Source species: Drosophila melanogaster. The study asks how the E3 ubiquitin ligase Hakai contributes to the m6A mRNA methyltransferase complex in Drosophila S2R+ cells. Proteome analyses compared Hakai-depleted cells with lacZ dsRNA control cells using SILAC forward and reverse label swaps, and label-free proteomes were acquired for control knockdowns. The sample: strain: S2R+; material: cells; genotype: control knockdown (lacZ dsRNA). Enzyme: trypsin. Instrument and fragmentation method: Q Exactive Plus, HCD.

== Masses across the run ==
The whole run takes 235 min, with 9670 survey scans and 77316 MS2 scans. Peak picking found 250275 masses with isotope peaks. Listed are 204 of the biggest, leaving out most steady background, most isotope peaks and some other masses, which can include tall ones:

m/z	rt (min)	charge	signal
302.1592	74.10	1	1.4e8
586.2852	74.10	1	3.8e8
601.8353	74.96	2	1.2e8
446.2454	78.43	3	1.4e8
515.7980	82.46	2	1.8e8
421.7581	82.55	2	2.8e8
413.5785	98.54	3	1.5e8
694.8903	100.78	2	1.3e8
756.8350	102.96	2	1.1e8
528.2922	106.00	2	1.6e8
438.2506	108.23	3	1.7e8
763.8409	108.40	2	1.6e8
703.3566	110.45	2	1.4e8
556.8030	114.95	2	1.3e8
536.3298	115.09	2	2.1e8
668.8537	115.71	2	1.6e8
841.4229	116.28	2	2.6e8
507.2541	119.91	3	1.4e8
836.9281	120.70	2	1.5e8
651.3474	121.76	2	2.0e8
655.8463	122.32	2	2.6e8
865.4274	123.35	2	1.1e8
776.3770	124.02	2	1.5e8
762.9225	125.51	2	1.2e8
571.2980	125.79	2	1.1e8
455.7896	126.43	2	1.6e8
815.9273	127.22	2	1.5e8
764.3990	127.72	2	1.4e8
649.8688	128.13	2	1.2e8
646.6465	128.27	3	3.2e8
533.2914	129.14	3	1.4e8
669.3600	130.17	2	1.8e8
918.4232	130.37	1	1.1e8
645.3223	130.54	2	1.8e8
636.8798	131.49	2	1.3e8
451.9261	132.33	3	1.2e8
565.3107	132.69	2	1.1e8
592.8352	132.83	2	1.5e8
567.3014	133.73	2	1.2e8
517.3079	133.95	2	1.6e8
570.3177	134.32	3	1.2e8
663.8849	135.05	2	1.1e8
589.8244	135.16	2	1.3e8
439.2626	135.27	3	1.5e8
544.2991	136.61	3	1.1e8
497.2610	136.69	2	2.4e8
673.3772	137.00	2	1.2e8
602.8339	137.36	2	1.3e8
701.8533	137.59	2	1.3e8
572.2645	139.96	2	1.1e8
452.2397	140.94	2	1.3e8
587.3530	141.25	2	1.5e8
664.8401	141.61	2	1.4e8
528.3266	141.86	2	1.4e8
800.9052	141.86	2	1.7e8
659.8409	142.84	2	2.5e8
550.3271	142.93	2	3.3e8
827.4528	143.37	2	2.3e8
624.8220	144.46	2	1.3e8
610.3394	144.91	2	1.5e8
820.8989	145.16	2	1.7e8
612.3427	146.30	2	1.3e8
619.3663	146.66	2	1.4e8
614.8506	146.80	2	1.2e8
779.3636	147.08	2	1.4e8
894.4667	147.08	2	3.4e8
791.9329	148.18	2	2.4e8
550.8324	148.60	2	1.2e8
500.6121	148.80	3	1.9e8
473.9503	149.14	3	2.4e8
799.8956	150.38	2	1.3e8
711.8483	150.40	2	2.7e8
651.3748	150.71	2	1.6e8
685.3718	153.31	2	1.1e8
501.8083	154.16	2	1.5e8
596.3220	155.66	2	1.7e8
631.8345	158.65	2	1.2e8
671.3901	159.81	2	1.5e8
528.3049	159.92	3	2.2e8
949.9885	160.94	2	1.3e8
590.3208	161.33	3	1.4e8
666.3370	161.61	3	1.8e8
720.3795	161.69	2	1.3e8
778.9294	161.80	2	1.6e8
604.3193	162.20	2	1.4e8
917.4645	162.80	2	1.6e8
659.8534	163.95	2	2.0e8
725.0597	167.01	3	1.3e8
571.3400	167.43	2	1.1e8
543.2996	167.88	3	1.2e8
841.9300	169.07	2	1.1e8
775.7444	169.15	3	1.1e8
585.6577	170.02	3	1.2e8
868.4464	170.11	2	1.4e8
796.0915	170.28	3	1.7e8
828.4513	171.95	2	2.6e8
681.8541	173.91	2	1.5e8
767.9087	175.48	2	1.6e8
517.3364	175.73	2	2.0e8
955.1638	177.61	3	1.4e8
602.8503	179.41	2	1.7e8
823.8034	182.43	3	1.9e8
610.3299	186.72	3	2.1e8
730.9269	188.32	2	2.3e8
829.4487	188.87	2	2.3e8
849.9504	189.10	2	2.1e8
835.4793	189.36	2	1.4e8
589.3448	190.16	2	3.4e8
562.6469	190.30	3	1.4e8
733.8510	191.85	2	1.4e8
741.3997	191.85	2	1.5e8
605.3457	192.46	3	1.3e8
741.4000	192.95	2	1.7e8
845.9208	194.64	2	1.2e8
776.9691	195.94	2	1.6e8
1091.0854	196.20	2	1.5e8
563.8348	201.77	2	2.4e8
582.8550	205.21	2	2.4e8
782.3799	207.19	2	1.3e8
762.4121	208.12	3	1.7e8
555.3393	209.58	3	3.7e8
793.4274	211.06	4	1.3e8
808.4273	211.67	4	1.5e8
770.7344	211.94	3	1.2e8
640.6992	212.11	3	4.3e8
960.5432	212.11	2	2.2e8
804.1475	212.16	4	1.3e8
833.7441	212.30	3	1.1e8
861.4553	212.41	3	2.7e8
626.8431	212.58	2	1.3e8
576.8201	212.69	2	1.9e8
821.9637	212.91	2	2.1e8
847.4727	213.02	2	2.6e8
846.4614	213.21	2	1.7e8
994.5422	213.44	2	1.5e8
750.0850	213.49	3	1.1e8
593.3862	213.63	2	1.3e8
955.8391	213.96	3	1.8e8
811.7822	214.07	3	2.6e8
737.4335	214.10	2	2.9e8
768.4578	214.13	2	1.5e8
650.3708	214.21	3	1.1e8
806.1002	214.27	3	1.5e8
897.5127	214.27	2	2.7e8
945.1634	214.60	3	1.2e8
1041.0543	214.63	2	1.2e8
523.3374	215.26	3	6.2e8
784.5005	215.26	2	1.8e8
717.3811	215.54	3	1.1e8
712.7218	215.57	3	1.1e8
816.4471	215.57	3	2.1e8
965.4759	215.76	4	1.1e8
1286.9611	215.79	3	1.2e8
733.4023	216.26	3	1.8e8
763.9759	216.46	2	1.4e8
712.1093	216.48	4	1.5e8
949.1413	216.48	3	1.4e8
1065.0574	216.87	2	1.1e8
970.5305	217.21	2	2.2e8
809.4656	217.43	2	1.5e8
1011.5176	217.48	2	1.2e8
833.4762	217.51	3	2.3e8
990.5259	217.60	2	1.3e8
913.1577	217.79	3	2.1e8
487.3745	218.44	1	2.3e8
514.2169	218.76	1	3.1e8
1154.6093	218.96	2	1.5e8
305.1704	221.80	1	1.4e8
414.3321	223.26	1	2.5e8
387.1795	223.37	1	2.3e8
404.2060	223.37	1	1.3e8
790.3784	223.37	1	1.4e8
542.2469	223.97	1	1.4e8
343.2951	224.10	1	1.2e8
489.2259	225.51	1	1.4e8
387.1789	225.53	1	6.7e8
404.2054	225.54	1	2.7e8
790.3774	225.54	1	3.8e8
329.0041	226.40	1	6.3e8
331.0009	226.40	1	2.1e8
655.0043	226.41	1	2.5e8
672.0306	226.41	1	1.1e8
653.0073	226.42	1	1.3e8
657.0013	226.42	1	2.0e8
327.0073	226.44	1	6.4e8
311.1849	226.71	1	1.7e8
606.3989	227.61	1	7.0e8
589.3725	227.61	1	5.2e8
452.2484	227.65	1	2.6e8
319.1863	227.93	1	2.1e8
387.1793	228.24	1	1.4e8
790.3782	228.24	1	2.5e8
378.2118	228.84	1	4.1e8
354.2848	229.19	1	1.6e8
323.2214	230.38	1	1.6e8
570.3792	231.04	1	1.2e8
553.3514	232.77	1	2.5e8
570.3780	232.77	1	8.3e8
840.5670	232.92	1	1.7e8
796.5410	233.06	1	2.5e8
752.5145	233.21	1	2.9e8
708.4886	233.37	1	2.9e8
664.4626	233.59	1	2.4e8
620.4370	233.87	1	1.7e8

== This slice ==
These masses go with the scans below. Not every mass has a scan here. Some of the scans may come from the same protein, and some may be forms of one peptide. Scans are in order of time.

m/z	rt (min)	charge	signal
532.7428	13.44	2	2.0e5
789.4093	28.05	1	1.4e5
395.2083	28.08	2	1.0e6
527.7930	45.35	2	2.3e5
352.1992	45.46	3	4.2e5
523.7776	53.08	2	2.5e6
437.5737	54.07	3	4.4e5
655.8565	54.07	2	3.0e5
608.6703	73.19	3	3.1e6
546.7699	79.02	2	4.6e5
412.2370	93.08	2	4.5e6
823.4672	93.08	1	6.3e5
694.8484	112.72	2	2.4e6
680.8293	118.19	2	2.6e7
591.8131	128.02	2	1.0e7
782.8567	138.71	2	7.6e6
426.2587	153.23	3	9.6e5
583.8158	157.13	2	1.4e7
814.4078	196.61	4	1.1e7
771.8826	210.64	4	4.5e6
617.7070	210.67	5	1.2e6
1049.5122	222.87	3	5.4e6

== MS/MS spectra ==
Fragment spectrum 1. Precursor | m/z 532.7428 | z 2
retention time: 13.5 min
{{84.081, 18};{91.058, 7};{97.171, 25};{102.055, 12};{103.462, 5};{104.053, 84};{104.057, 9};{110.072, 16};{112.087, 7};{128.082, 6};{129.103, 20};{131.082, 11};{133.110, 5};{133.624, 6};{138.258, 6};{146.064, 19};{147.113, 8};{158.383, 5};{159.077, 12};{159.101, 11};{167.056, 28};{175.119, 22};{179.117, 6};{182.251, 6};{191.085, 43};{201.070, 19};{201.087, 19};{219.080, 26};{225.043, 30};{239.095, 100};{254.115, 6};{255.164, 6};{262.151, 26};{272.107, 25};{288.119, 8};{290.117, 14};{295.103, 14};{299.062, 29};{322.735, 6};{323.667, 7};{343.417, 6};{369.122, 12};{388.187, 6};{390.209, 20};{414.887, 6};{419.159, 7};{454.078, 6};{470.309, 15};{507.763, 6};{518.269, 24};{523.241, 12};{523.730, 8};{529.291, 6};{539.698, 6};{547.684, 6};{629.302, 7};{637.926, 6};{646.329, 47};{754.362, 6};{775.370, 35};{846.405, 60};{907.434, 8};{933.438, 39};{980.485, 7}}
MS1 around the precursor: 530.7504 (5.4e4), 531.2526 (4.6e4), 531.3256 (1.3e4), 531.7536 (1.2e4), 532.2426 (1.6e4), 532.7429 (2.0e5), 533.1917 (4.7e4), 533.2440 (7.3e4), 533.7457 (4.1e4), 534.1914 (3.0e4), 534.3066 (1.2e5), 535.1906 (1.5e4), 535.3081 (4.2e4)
Ion assignments: 175.12 is y1, 262.15 is y2, 390.21 is y3, 518.27 is y4, 646.33 is y5, 323.67 is y5++, 775.37 is y6, 388.19 is y6++, 846.41 is y7, 933.44 is y8, 219.08 is b2, 290.12 is b3, 419.16 is b4, 629.30 is y5-NH3, 201.07 is b2-H2O, 272.11 is b3-H2O, 191.09 is a2, 131.08 is int SA-CO, 159.08 is int SA, 201.09 is int AE, 288.12 is int SAE, 102.06 is immonium E, 104.05 is immonium M, 112.09 is immonium R-NH3
Likeliest peptide: MSAEQQQSR [very high]
Source protein: Ubiquitin conjugation factor E4 B (Ube4B, Q9VK44)

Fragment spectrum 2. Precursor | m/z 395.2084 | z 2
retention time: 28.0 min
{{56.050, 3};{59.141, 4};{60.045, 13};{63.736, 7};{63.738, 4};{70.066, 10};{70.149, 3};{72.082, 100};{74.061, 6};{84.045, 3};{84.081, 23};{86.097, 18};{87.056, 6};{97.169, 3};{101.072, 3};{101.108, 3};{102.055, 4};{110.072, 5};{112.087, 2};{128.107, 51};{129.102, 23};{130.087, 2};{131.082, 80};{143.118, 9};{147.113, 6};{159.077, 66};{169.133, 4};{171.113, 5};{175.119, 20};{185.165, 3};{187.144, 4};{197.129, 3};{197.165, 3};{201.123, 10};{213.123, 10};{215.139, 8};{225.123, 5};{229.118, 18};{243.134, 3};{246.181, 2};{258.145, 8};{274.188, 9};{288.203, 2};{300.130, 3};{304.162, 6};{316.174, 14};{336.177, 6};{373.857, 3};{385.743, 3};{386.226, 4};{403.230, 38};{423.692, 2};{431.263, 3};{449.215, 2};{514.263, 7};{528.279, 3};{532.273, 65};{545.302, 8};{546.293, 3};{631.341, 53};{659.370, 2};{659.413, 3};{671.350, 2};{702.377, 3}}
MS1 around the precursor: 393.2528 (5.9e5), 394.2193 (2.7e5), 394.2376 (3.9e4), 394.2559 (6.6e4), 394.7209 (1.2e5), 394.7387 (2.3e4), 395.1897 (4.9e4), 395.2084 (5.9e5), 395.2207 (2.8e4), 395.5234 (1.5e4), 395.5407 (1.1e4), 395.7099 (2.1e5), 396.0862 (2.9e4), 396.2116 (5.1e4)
Ion assignments: 175.12 is y1, 304.16 is y2, 403.23 is y3, 532.27 is y4, 631.34 is y5, 316.17 is y5++, 702.38 is y6, 159.08 is b2, 258.15 is b3, 514.26 is y4-H2O, 60.05 is a1, 131.08 is a2, 143.12 is int AV-CO, 171.11 is int AV, 201.12 is int VE-CO, 229.12 is int VE, 72.08 is immonium V, 84.05 is immonium E-H2O, 102.06 is immonium E, 112.09 is immonium R-NH3
Likeliest peptide: SAVEVER [very high]
Source protein: Ubiquitin conjugation factor E4 B (Ube4B, Q9VK44)

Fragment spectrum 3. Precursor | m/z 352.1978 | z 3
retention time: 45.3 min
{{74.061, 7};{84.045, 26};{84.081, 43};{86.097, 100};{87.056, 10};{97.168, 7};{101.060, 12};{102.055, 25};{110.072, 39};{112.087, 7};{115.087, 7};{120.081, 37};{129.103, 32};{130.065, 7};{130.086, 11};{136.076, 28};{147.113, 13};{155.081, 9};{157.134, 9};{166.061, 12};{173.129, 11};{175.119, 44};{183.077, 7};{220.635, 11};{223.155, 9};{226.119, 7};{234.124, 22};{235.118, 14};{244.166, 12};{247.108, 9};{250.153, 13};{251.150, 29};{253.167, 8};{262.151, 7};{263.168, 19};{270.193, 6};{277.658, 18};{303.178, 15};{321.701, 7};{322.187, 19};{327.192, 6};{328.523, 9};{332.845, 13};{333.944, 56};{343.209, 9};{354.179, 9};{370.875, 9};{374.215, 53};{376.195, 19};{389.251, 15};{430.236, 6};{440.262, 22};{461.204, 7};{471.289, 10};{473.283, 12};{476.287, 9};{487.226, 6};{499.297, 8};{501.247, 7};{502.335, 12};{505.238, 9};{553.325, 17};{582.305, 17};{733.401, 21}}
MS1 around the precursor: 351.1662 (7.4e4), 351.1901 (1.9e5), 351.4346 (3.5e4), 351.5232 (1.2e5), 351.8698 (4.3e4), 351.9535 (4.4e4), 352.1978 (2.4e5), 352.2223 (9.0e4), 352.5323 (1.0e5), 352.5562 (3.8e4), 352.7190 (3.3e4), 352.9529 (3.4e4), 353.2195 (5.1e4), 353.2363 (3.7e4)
Ion assignments: 175.12 is y1, 303.18 is y2, 374.22 is y3, 473.28 is y4, 733.40 is y6, 322.19 is b3, 582.31 is b5, 157.13 is a2, 84.05 is immonium Q-NH3, 86.10 is immonium L/I, 110.07 is immonium H, 112.09 is immonium R-NH3, 136.08 is immonium Y
Likeliest peptide: ALHPYVAQR [very high]
Source protein: Dymeclin (CG8230, Q7KNA0)

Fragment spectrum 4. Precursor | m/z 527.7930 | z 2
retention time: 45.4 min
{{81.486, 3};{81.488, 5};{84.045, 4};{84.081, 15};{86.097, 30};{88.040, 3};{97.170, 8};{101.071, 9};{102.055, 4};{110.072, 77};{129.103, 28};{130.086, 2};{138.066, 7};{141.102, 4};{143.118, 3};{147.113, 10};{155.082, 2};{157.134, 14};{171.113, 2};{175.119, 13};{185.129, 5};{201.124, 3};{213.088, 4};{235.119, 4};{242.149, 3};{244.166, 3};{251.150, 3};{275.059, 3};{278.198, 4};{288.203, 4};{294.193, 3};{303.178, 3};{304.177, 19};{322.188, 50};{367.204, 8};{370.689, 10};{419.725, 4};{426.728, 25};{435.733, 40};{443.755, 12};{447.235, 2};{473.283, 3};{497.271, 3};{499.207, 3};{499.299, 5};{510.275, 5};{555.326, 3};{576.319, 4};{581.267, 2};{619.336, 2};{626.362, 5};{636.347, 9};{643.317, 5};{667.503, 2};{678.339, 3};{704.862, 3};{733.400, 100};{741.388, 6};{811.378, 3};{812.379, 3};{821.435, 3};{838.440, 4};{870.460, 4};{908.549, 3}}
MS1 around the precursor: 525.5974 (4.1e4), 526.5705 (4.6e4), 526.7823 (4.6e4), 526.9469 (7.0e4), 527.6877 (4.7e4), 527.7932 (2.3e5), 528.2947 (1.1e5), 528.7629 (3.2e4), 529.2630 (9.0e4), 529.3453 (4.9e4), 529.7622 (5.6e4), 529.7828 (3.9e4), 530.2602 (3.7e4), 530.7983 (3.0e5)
Same neutral mass as scan 3, in a different charge state and at about the same time. Shared peaks include that scan's b3, y1, y2, y4 and y6.
Ion assignments: 175.12 is y1, 303.18 is y2, 473.28 is y4, 636.35 is y5, 733.40 is y6, 367.20 is y6++, 870.46 is y7, 435.73 is y7++, 185.13 is b2, 322.19 is b3, 304.18 is b3-H2O, 157.13 is a2, 294.19 is a3, 143.12 is int VA-CO, 171.11 is int VA, 235.12 is int HP, 251.15 is int LH, 84.05 is immonium Q-NH3, 86.10 is immonium L/I, 101.07 is immonium Q, 110.07 is immonium H
Likeliest peptide: ALHPYVAQR [very high]
Source protein: Dymeclin (CG8230, Q7KNA0)
Likely co-fragmented peptide: KAIQANDPDAAISHK, charge 3, m/z 526.95; its peaks: 147.11 is y1, 555.33 is y5, 626.36 is b6, 741.39 is b7, 838.44 is b8

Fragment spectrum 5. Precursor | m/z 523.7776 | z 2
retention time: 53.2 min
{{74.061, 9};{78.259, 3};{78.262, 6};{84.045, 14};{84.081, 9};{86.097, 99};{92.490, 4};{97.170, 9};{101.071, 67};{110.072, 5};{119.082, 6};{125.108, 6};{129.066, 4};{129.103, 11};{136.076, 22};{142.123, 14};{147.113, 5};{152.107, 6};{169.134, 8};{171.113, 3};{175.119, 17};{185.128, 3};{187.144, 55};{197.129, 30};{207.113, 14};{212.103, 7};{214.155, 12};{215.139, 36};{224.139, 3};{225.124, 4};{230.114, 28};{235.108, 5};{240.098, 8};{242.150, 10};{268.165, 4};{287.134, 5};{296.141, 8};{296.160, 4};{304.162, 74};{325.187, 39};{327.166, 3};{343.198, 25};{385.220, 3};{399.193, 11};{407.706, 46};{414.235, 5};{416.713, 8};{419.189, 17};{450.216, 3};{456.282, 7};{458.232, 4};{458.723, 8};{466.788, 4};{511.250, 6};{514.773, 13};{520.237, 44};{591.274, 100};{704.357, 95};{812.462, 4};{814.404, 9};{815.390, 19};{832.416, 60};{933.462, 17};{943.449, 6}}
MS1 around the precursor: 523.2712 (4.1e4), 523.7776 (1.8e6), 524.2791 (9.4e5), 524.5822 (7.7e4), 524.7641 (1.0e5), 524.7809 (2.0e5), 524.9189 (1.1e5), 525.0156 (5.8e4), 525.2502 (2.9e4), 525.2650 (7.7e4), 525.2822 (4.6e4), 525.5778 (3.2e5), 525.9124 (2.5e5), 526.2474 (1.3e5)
Ion assignments: 175.12 is y1, 304.16 is y2, 419.19 is y3, 520.24 is y4, 591.27 is y5, 296.14 is y5++, 704.36 is y6, 832.42 is y7, 416.71 is y7++, 933.46 is y8, 215.14 is b2, 343.20 is b3, 456.28 is b4, 287.13 is y2-NH3, 814.40 is y7-H2O, 815.39 is y7-NH3, 407.71 is y7-H2O++, 458.23 is y8-H2O++, 458.72 is y8-NH3++, 197.13 is b2-H2O, 325.19 is b3-H2O, 187.14 is a2, 514.77 is precursor-H2O++, 185.13 is int LA, 212.10 is int TQ-H2O, 214.16 is int QL-CO, 230.11 is int TQ, 242.15 is int QL, 414.24 is int TQLA, 74.06 is immonium T, 84.05 is immonium E-H2O, 86.10 is immonium L/I, 101.07 is immonium Q
Likeliest peptide: LTQLATDER [very high]
Source protein: Ubiquitin conjugation factor E4 B (Ube4B, Q9VK44)

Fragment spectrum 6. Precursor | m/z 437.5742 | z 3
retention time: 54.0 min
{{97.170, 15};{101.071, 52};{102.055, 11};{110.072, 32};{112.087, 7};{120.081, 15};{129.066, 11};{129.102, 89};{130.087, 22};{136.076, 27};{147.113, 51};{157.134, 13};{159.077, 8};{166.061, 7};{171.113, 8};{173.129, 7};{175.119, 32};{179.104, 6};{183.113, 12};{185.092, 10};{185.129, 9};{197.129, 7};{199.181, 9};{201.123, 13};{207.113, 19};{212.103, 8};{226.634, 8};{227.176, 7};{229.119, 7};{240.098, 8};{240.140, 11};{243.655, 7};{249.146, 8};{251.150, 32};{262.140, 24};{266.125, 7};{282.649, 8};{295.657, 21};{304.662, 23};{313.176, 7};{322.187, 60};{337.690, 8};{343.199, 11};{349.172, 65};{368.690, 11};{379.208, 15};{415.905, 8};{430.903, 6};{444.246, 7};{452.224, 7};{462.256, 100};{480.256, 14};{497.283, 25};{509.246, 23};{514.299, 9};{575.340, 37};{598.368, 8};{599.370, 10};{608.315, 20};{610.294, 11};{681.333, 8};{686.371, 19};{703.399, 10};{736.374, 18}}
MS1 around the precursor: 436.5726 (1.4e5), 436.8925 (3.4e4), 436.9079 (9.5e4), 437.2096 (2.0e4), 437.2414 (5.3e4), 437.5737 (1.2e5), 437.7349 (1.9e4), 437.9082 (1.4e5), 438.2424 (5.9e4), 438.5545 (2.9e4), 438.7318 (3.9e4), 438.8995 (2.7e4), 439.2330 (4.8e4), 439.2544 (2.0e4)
Ion assignments: 147.11 is y1, 262.14 is y2, 349.17 is y3, 462.26 is y4, 575.34 is y5, 703.40 is y6, 251.15 is b2, 379.21 is b3, 480.26 is b4, 608.32 is b5, 304.66 is b5++, 736.37 is b6, 368.69 is b6++, 129.10 is y1-H2O, 130.09 is y1-NH3, 444.25 is y4-H2O, 686.37 is y6-NH3, 343.20 is y6-H2O++, 295.66 is b5-H2O++, 173.13 is int LS-CO, 183.11 is int LS-H2O, 199.18 is int LL-CO, 201.12 is int LS, 227.18 is int LL, 266.13 is int HQ, 101.07 is immonium Q, 110.07 is immonium H
Likeliest peptide: IHQTQQLLSDK [very high]
Source protein: Ubiquitin conjugation factor E4 B (Ube4B, Q9VK44)

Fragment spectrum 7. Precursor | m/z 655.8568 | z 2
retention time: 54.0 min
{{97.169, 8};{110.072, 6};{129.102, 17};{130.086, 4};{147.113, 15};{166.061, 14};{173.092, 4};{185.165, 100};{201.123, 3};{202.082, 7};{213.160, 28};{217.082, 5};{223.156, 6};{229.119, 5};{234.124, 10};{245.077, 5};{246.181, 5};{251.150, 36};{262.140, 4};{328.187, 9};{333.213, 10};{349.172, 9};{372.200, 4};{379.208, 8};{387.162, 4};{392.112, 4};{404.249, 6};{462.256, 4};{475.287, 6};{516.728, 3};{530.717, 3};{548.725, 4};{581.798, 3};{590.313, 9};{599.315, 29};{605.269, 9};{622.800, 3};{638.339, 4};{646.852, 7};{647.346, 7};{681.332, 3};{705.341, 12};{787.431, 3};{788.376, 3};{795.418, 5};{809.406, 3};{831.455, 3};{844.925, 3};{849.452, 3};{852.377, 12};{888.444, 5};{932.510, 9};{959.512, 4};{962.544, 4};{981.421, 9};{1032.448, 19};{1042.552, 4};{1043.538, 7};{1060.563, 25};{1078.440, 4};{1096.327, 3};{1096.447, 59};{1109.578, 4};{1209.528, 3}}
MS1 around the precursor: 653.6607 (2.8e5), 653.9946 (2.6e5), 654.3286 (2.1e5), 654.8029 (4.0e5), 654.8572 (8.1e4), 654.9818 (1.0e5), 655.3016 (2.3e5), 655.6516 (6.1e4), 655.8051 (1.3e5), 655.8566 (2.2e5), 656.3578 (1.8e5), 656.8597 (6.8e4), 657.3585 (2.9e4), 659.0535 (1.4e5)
Same neutral mass as scan 6, at another charge and at about the same time. Recurring here: that scan's b2, b3, y1, y2, y3 and y4.
Ion assignments: 147.11 is y1, 262.14 is y2, 349.17 is y3, 462.26 is y4, 831.46 is y7, 932.51 is y8, 1060.56 is y9, 599.32 is y10++, 251.15 is b2, 379.21 is b3, 849.45 is b7, 962.54 is b8, 129.10 is y1-H2O, 130.09 is y1-NH3, 1042.55 is y9-H2O, 1043.54 is y9-NH3, 223.16 is a2, 646.85 is precursor-H2O++, 647.35 is precursor-NH3++, 110.07 is immonium H
Likeliest peptide: IHQTQQLLSDK [very high]
Source protein: Ubiquitin conjugation factor E4 B (Ube4B, Q9VK44)
Likely co-fragmented peptide: VIDEM[Oxidation]DDAASVK, charge 2, m/z 654.80; its peaks: 213.16 is b2, 246.18 is y2, 328.19 is b3, 333.21 is y3, 404.25 is y4, 475.29 is y5, 590.31 is y6, 705.34 is y7, 852.38 is y8, 981.42 is y9, 1096.45 is y10, 1209.53 is y11

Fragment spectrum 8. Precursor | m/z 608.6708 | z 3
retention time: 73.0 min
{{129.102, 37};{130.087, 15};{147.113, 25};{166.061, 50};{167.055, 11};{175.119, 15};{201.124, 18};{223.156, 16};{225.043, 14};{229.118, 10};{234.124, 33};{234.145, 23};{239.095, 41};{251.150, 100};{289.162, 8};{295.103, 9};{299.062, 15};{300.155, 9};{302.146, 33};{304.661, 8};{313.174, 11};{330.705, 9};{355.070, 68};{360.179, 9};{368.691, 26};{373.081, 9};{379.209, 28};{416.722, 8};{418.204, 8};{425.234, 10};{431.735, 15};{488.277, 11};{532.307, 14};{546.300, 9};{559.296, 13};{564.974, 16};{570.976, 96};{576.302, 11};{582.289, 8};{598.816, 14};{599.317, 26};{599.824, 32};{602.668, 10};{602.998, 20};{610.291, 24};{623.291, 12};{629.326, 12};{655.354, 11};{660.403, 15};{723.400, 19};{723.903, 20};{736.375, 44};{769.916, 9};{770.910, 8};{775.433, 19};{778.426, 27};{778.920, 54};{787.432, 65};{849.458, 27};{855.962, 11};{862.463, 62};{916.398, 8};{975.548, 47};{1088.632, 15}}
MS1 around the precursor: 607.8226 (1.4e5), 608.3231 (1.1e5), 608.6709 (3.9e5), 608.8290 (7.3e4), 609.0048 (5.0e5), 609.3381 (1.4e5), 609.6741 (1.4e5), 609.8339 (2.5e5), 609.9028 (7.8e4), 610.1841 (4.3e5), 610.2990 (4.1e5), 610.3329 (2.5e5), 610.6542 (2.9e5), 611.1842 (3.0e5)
Compared with scan 6, this peptide measures about 513.29 Da heavier. Shared peaks include that scan's b2, b3, b5++, b6, b6++ and y1. Shifted by that mass: scan 6's y2 to 775.43 (y7 here), y3 to 862.46 (y8 here), y4 to 975.55 (y9 here), y5 to 1088.63 (y10 here).
Ion assignments: 147.11 is y1, 234.15 is y2, 532.31 is y5, 660.40 is y6, 330.71 is y6++, 775.43 is y7, 862.46 is y8, 431.74 is y8++, 975.55 is y9, 488.28 is y9++, 1088.63 is y10, 723.40 is y13++, 787.43 is y14++, 855.96 is y15++, 570.98 is y15+++, 251.15 is b2, 379.21 is b3, 304.66 is b5++, 736.38 is b6, 368.69 is b6++, 849.46 is b7, 425.23 is b7++, 129.10 is y1-H2O, 130.09 is y1-NH3, 778.43 is y14-H2O++, 778.92 is y14-NH3++, 360.18 is b6-NH3++, 416.72 is b7-NH3++, 223.16 is a2, 602.67 is precursor-H2O+++, 603.00 is precursor-NH3+++, 201.12 is int LS, 723.90 is y13++ 13C
Likeliest peptide: IHQTQQLLSDKANLSK [very high]
Source protein: Ubiquitin conjugation factor E4 B (Ube4B, Q9VK44)

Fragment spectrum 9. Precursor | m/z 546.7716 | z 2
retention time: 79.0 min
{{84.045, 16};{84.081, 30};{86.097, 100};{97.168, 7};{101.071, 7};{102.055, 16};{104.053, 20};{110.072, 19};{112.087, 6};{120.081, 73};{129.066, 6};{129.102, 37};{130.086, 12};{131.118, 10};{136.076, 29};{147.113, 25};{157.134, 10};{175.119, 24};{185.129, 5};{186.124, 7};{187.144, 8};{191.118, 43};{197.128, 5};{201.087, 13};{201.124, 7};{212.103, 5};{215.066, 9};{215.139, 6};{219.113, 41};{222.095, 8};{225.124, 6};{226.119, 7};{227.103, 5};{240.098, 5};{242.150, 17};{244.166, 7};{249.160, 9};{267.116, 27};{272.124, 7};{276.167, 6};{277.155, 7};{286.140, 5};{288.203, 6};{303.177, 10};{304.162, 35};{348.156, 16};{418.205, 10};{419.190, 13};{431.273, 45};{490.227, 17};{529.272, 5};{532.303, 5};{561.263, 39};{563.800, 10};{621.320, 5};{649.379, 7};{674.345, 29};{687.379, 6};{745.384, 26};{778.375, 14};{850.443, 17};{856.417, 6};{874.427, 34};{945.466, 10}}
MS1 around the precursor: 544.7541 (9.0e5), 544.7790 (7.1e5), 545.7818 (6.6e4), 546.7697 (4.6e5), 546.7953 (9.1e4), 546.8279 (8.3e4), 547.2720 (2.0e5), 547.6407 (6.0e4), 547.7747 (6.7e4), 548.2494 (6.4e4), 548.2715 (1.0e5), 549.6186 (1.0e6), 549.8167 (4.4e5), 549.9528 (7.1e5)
Ion assignments: 175.12 is y1, 304.16 is y2, 490.23 is y4, 561.26 is y5, 745.38 is y7, 874.43 is y8, 945.47 is y9, 219.11 is b2, 348.16 is b3, 419.19 is b4, 674.35 is b7, 856.42 is y8-H2O, 191.12 is a2, 157.13 is int AL-CO, 185.13 is int AL, 201.09 is int AE, 272.12 is int AEA, 84.05 is immonium E-H2O, 86.10 is immonium L/I, 102.06 is immonium E, 112.09 is immonium R-NH3, 120.08 is immonium F
Likeliest peptide: FAEALAADER [very high]
Source protein: Ubiquitin conjugation factor E4 B (Ube4B, Q9VK44)

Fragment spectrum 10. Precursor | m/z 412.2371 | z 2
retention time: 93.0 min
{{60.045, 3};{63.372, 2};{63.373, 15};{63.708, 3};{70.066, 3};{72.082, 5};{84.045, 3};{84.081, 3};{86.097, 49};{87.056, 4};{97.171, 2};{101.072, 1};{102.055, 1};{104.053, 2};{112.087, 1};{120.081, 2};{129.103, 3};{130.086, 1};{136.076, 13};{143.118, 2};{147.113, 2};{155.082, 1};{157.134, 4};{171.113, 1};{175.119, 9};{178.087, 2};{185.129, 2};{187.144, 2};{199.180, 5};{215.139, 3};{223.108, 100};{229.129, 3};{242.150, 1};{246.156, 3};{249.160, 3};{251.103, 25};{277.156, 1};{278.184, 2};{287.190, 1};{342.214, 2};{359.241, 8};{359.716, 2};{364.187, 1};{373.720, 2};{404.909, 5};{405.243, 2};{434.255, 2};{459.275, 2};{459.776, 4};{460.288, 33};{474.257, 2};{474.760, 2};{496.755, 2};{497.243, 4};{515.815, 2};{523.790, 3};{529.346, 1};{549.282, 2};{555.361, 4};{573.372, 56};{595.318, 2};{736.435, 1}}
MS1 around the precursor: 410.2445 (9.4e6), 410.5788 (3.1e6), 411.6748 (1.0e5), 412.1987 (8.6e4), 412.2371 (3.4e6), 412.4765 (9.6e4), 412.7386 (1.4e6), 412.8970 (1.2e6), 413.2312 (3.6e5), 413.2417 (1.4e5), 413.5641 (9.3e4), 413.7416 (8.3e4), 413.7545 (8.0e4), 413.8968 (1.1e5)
Ion assignments: 175.12 is y1, 246.16 is y2, 359.24 is y3, 460.29 is y4, 573.37 is y5, 287.19 is y5++, 736.44 is y6, 251.10 is b2, 364.19 is b3, 229.13 is y2-NH3, 342.21 is y3-NH3, 555.36 is y5-H2O, 278.18 is y5-H2O++, 359.72 is y6-H2O++, 60.05 is a1, 223.11 is a2, 157.13 is int LA-CO, 185.13 is int LA, 187.14 is int LT-CO, 215.14 is int LT, 249.16 is int YL-CO, 277.16 is int YL, 86.10 is immonium L/I, 112.09 is immonium R-NH3, 136.08 is immonium Y
Likeliest peptide: SYLTLAR [very high]
Source protein: Ubiquitin conjugation factor E4 B (Ube4B, Q9VK44)

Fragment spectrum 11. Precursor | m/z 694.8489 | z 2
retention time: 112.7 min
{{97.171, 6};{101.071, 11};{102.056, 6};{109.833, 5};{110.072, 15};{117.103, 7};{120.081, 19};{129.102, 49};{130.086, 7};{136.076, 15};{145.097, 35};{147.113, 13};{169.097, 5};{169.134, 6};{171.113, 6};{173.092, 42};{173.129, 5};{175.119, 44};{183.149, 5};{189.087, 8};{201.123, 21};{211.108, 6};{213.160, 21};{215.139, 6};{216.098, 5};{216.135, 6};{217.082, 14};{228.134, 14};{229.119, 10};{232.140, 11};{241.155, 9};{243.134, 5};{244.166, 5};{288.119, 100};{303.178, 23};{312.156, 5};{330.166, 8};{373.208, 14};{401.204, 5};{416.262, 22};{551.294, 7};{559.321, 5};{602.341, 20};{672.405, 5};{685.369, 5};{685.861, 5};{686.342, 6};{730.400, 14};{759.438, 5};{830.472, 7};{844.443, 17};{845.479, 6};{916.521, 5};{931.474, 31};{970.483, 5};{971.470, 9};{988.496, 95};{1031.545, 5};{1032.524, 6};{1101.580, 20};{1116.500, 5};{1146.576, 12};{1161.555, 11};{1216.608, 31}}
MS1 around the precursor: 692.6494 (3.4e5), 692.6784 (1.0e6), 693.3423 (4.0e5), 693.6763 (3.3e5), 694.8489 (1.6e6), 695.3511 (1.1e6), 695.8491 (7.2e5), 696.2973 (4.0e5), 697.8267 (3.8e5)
Ion assignments: 175.12 is y1, 303.18 is y2, 416.26 is y3, 602.34 is y4, 730.40 is y5, 844.44 is y6, 931.47 is y7, 988.50 is y8, 1101.58 is y9, 551.29 is y9++, 1216.61 is y10, 173.09 is b2, 288.12 is b3, 401.20 is b4, 970.48 is y8-H2O, 971.47 is y8-NH3, 145.10 is a2, 373.21 is a4, 686.34 is precursor-NH3++, 171.11 is int LG, 201.12 is int DL-CO, 229.12 is int DL, 101.07 is immonium Q
Likeliest peptide: TADLGSNQWLQR [very high]
Source protein: Dymeclin (CG8230, Q7KNA0)

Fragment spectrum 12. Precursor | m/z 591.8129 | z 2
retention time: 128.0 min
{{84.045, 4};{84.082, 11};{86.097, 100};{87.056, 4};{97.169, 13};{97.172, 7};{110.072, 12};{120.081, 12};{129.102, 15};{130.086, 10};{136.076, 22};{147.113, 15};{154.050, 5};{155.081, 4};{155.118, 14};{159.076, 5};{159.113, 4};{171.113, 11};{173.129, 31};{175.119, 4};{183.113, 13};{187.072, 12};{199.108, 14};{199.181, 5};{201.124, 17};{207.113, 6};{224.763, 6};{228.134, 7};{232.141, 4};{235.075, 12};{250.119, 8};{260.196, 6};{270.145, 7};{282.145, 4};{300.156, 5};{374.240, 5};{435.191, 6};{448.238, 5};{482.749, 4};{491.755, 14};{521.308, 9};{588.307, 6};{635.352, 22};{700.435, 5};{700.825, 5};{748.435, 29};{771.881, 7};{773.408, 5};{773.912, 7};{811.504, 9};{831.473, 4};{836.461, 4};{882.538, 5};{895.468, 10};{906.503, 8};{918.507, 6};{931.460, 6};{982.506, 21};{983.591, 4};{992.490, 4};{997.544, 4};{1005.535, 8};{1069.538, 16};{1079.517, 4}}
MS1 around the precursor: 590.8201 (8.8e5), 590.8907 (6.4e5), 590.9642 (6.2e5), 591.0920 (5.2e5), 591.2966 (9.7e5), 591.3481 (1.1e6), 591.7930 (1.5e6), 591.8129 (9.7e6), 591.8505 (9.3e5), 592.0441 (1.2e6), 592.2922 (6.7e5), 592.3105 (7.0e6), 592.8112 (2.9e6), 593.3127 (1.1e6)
Ion assignments: 147.11 is y1, 260.20 is y2, 374.24 is y3, 521.31 is y4, 635.35 is y5, 748.44 is y6, 895.47 is y7, 448.24 is y7++, 982.51 is y8, 491.76 is y8++, 1069.54 is y9, 201.12 is b2, 435.19 is b4, 129.10 is y1-H2O, 130.09 is y1-NH3, 831.47 is y7-CH4SO, 918.51 is y8-CH4SO, 482.75 is y8-H2O++, 1005.54 is y9-CH4SO, 183.11 is b2-H2O, 270.15 is b3-H2O, 173.13 is a2, 228.13 is int LN, 235.08 is int SM[Oxidation], 84.08 is immonium K-NH3, 86.10 is immonium L/I, 87.06 is immonium N, 120.08 is immonium F
Likeliest peptide: LSSM[Oxidation]LNFNLK [very high]
Source protein: Ubiquitin conjugation factor E4 B (Ube4B, Q9VK44)

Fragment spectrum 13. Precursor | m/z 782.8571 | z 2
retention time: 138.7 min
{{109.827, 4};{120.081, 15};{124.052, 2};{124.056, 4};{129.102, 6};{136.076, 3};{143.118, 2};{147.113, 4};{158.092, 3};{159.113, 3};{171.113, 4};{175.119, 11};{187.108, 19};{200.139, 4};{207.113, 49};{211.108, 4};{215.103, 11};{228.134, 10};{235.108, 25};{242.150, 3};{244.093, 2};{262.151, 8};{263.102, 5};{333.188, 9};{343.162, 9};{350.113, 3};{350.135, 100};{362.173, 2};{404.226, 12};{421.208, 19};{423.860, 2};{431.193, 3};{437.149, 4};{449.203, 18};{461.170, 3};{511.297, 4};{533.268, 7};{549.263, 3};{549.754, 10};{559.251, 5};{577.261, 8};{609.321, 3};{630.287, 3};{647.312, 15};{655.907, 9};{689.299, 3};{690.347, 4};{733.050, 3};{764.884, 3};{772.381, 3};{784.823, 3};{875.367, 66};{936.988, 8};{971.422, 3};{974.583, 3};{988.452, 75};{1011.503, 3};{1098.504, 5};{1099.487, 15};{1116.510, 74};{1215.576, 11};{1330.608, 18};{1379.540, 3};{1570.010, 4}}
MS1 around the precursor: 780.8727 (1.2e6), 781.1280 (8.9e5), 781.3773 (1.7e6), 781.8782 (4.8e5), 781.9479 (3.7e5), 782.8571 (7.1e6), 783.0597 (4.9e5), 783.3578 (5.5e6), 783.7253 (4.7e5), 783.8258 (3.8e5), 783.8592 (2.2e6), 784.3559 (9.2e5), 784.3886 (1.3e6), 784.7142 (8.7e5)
Ion assignments: 175.12 is y1, 262.15 is y2, 333.19 is y3, 404.23 is y4, 533.27 is y5, 647.31 is y6, 875.37 is y7, 988.45 is y8, 1116.51 is y9, 1215.58 is y10, 1330.61 is y11, 235.11 is b2, 350.14 is b3, 449.20 is b4, 577.26 is b5, 690.35 is b6, 158.09 is y1-NH3, 630.29 is y6-NH3, 971.42 is y8-NH3, 1098.50 is y9-H2O, 1099.49 is y9-NH3, 549.75 is y9-H2O++, 431.19 is b4-H2O, 559.25 is b5-H2O, 207.11 is a2, 421.21 is a4, 549.26 is a5, 187.11 is int DV-CO, 200.14 is int VQ-CO, 215.10 is int DV, 228.13 is int VQ, 242.15 is int QI, 244.09 is int NE, 263.10 is int FD, 343.16 is int DVQ, 362.17 is int FDV, 120.08 is immonium F
Likeliest peptide: SFDVQIC[Nethylmaleimide]NEAASR [very high]
Source protein: Ubiquitin conjugation factor E4 B (Ube4B, Q9VK44)

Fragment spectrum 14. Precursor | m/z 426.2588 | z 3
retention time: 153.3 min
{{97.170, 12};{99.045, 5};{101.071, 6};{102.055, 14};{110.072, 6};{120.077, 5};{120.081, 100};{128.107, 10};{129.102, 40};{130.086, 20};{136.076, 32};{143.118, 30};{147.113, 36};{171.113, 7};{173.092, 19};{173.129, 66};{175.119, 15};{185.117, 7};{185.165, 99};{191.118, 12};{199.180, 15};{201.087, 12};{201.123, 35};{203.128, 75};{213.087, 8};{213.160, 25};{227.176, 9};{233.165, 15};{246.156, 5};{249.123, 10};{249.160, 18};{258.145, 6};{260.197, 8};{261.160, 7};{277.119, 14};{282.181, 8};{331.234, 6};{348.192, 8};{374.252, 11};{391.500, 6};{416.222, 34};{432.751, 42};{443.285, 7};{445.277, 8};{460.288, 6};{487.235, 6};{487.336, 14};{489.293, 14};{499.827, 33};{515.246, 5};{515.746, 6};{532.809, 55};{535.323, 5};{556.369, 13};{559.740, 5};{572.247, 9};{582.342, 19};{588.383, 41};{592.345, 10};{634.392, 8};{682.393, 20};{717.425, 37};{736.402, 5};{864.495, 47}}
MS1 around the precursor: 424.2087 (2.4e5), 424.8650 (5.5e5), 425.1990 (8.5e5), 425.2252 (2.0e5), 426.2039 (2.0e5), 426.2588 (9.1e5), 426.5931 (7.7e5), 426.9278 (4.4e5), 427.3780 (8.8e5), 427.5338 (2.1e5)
Ion assignments: 147.11 is y1, 374.25 is y3, 487.34 is y4, 588.38 is y5, 717.43 is y6, 864.50 is y7, 432.75 is y7++, 489.29 is y8++, 532.81 is y9++, 582.34 is y10++, 213.16 is b2, 129.10 is y1-H2O, 130.09 is y1-NH3, 282.18 is b3-H2O, 185.17 is a2, 173.13 is int SL-CO, 201.12 is int SL, 233.17 is int LF-CO, 249.12 is int FE-CO, 261.16 is int LF, 277.12 is int FE, 348.19 is int SLF, 102.06 is immonium E, 120.08 is immonium F
Likeliest peptide: LVSLFETLARK [very high]
Source protein: Dymeclin (CG8230, Q7KNA0)

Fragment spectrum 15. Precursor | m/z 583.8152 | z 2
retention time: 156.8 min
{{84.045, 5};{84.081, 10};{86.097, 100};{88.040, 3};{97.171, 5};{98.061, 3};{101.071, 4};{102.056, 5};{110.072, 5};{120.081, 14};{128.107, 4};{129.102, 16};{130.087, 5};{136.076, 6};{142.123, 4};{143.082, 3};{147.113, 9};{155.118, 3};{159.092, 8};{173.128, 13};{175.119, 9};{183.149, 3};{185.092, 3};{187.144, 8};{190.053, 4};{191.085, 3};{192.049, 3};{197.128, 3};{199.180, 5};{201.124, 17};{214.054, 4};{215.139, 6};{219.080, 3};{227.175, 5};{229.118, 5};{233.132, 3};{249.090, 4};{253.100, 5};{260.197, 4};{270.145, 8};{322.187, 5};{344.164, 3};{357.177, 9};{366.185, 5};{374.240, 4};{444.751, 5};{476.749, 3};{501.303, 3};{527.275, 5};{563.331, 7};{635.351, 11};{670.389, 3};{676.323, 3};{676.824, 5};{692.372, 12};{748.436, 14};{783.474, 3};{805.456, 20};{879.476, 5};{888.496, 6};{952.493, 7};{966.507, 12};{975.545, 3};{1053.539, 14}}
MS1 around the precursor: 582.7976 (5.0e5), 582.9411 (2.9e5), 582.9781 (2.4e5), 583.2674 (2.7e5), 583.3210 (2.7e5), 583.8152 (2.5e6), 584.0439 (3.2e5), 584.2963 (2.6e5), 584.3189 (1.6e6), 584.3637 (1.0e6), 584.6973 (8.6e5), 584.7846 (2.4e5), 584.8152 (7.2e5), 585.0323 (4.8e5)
Against scan 12, the neutral mass is about 16.00 Da lighter. Recurring here: scan 12's b2, y1, y2, y3, y5 and y6. Moved by the same mass: scan 12's y7 to 879.48, y8 to 966.51, y9 to 1053.54.
Ion assignments: 147.11 is y1, 260.20 is y2, 374.24 is y3, 635.35 is y5, 748.44 is y6, 879.48 is y7, 966.51 is y8, 1053.54 is y9, 527.28 is y9++, 201.12 is b2, 129.10 is y1-H2O, 130.09 is y1-NH3, 270.15 is b3-H2O, 173.13 is a2, 191.09 is int SM-CO, 219.08 is int SM, 84.08 is immonium K-NH3, 86.10 is immonium L/I, 120.08 is immonium F
Likeliest peptide: LSSMLNFNLK [very high]
Source protein: Ubiquitin conjugation factor E4 B (Ube4B, Q9VK44)
Likely co-fragmented peptide: ITM[Oxidation]LEQLFR, charge 2, m/z 583.82; its peaks: 175.12 is y1, 215.14 is b2, 322.19 is y2, 563.33 is y4, 692.37 is y5, 805.46 is y6, 952.49 is y7

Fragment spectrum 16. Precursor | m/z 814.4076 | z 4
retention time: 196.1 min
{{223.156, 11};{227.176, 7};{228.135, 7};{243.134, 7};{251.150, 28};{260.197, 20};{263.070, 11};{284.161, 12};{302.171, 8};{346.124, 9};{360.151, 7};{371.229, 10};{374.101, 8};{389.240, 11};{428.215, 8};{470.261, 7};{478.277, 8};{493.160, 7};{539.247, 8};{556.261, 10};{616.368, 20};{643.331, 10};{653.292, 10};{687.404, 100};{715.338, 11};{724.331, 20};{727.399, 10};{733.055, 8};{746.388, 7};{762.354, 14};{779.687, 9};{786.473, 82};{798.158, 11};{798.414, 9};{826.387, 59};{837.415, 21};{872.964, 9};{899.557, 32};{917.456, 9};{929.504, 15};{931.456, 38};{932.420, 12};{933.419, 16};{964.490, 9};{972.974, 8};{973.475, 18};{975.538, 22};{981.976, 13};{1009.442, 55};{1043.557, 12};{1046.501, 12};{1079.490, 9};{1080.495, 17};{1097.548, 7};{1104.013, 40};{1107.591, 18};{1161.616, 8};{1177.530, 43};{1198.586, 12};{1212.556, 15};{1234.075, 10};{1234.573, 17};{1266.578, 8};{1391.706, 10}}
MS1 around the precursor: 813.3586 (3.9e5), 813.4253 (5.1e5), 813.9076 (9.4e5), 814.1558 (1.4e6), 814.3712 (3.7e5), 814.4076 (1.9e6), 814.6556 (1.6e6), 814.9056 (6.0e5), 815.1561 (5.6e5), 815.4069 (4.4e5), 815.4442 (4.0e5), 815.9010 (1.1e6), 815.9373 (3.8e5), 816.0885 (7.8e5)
Ion assignments: 260.20 is y2, 389.24 is y3, 616.37 is y5, 687.40 is y6, 786.47 is y7, 899.56 is y8, 1161.62 is y10, 1391.71 is y12, 251.15 is b2, 478.28 is b4, 1009.44 is b8, 762.35 is b12++, 826.39 is b13++, 931.46 is b15++, 981.98 is b16++, 1046.50 is b17++, 1104.01 is b18++, 1177.53 is b19++, 1234.08 is b20++, 371.23 is y3-H2O, 972.97 is b16-H2O++, 973.48 is b16-NH3++, 223.16 is a2, 227.18 is int LL, 228.14 is int LN, 243.13 is int IE, 263.07 is int DM[Oxidation], 346.12 is int TED, 428.22 is int ANIE, 470.26 is int NIEL, 493.16 is int TEDM[Oxidation], 556.26 is int PLTED, 643.33 is int PFNRQ, 1234.57 is b20++ 13C
Likeliest peptide: HLLNSC[Nethylmaleimide]TDPFNRQPLTEDM[Oxidation]LVANIELK selected as M+2 [very high]
Source protein: Ubiquitin conjugation factor E4 B (Ube4B, Q9VK44)

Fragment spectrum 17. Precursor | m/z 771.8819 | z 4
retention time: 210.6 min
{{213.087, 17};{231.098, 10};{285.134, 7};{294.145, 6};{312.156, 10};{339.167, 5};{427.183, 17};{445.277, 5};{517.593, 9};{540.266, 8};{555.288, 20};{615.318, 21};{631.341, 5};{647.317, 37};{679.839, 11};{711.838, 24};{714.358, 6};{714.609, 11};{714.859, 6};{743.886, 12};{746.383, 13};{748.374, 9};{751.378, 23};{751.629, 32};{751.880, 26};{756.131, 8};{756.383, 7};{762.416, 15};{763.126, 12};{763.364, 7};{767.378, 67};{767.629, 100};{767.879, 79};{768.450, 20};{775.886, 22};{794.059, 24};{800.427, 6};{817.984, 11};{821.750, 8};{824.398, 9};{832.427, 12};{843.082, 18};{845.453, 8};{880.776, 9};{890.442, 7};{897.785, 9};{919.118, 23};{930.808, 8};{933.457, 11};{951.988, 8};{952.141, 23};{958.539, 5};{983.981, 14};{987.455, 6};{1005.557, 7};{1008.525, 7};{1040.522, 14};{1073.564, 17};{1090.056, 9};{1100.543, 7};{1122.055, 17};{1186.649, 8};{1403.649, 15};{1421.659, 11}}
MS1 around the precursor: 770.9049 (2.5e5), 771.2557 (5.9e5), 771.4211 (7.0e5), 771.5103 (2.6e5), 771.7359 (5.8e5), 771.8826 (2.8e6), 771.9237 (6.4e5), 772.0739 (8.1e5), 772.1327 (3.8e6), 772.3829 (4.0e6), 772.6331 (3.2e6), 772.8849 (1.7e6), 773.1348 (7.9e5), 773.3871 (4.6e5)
Ion assignments: 631.34 is y5, 647.32 is y10++, 711.84 is y11++, 775.89 is y12++, 517.59 is y12+++, 832.43 is y13++, 555.29 is y13+++, 933.46 is y15++, 983.98 is y16++, 1040.52 is y17++, 1122.06 is y18++, 748.37 is y18+++, 794.06 is y19+++, 843.08 is y20+++, 880.78 is y21+++, 919.12 is y22+++, 952.14 is y23+++, 714.36 is y23++++, 231.10 is b2, 1421.66 is b12, 767.88 is b13++, 615.32 is y10-CH4SO++, 679.84 is y11-CH4SO++, 743.89 is y12-CH4SO++, 800.43 is y13-CH4SO++, 951.99 is y16-CH4SO++, 1008.53 is y17-CH4SO++, 1090.06 is y18-CH4SO++, 213.09 is b2-H2O, 312.16 is b3-H2O, 427.18 is b4-H2O, 540.27 is b5-H2O, 824.40 is b7-H2O, 987.46 is b8-H2O, 1100.54 is b9-H2O, 1403.65 is b12-H2O, 767.38 is precursor-H2O++++, 767.63 is precursor-NH3++++, 285.13 is int FH, 714.61 is y23++++ 13C, 714.86 is y23++++ 13C2
Likeliest peptide: ETVDLFHYLTSDIKEPFM[Oxidation]RDELVDR [very high]
Source protein: Ubiquitin conjugation factor E4 B (Ube4B, Q9VK44)

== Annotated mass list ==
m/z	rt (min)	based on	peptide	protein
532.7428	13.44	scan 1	MSAEQQQSR	Ube4B
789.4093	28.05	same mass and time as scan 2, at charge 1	SAVEVER	Ube4B
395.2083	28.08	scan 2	SAVEVER	Ube4B
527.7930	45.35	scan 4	ALHPYVAQR	CG8230
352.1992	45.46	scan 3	ALHPYVAQR	CG8230
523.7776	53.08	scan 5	LTQLATDER	Ube4B
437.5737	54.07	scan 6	IHQTQQLLSDK	Ube4B
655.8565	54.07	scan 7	IHQTQQLLSDK	Ube4B
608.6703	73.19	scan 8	IHQTQQLLSDKANLSK	Ube4B
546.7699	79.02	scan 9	FAEALAADER	Ube4B
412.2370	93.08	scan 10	SYLTLAR	Ube4B
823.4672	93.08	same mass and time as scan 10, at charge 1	SYLTLAR	Ube4B
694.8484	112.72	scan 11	TADLGSNQWLQR	CG8230
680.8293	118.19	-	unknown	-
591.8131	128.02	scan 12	LSSM[Oxidation]LNFNLK	Ube4B
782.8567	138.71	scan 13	SFDVQIC[Nethylmaleimide]NEAASR	Ube4B
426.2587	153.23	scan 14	LVSLFETLARK	CG8230
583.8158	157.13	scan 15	LSSMLNFNLK	Ube4B
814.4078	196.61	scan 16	HLLNSC[Nethylmaleimide]TDPFNRQPLTEDM[Oxidation]LVANIELK selected as M+2	Ube4B
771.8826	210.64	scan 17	ETVDLFHYLTSDIKEPFM[Oxidation]RDELVDR	Ube4B
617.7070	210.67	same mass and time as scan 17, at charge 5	ETVDLFHYLTSDIKEPFM[Oxidation]RDELVDR	Ube4B
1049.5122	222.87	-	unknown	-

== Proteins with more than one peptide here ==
- Scans 1, 2, 5, 6, 7, 8, 9, 10, 12, 13, 15, 16 and 17: 11 peptides of Ubiquitin conjugation factor E4 B (Ube4B, Q9VK44). These scans cover residues 961-994, 998-1039, 1080-1102, 1110-1116 and 1174-1200 of its 1217 residues.
- Scans 3, 4, 11 and 14: 3 peptides of Dymeclin (CG8230, Q7KNA0). These scans cover residues 8-19 and 502-521 of its 699 residues.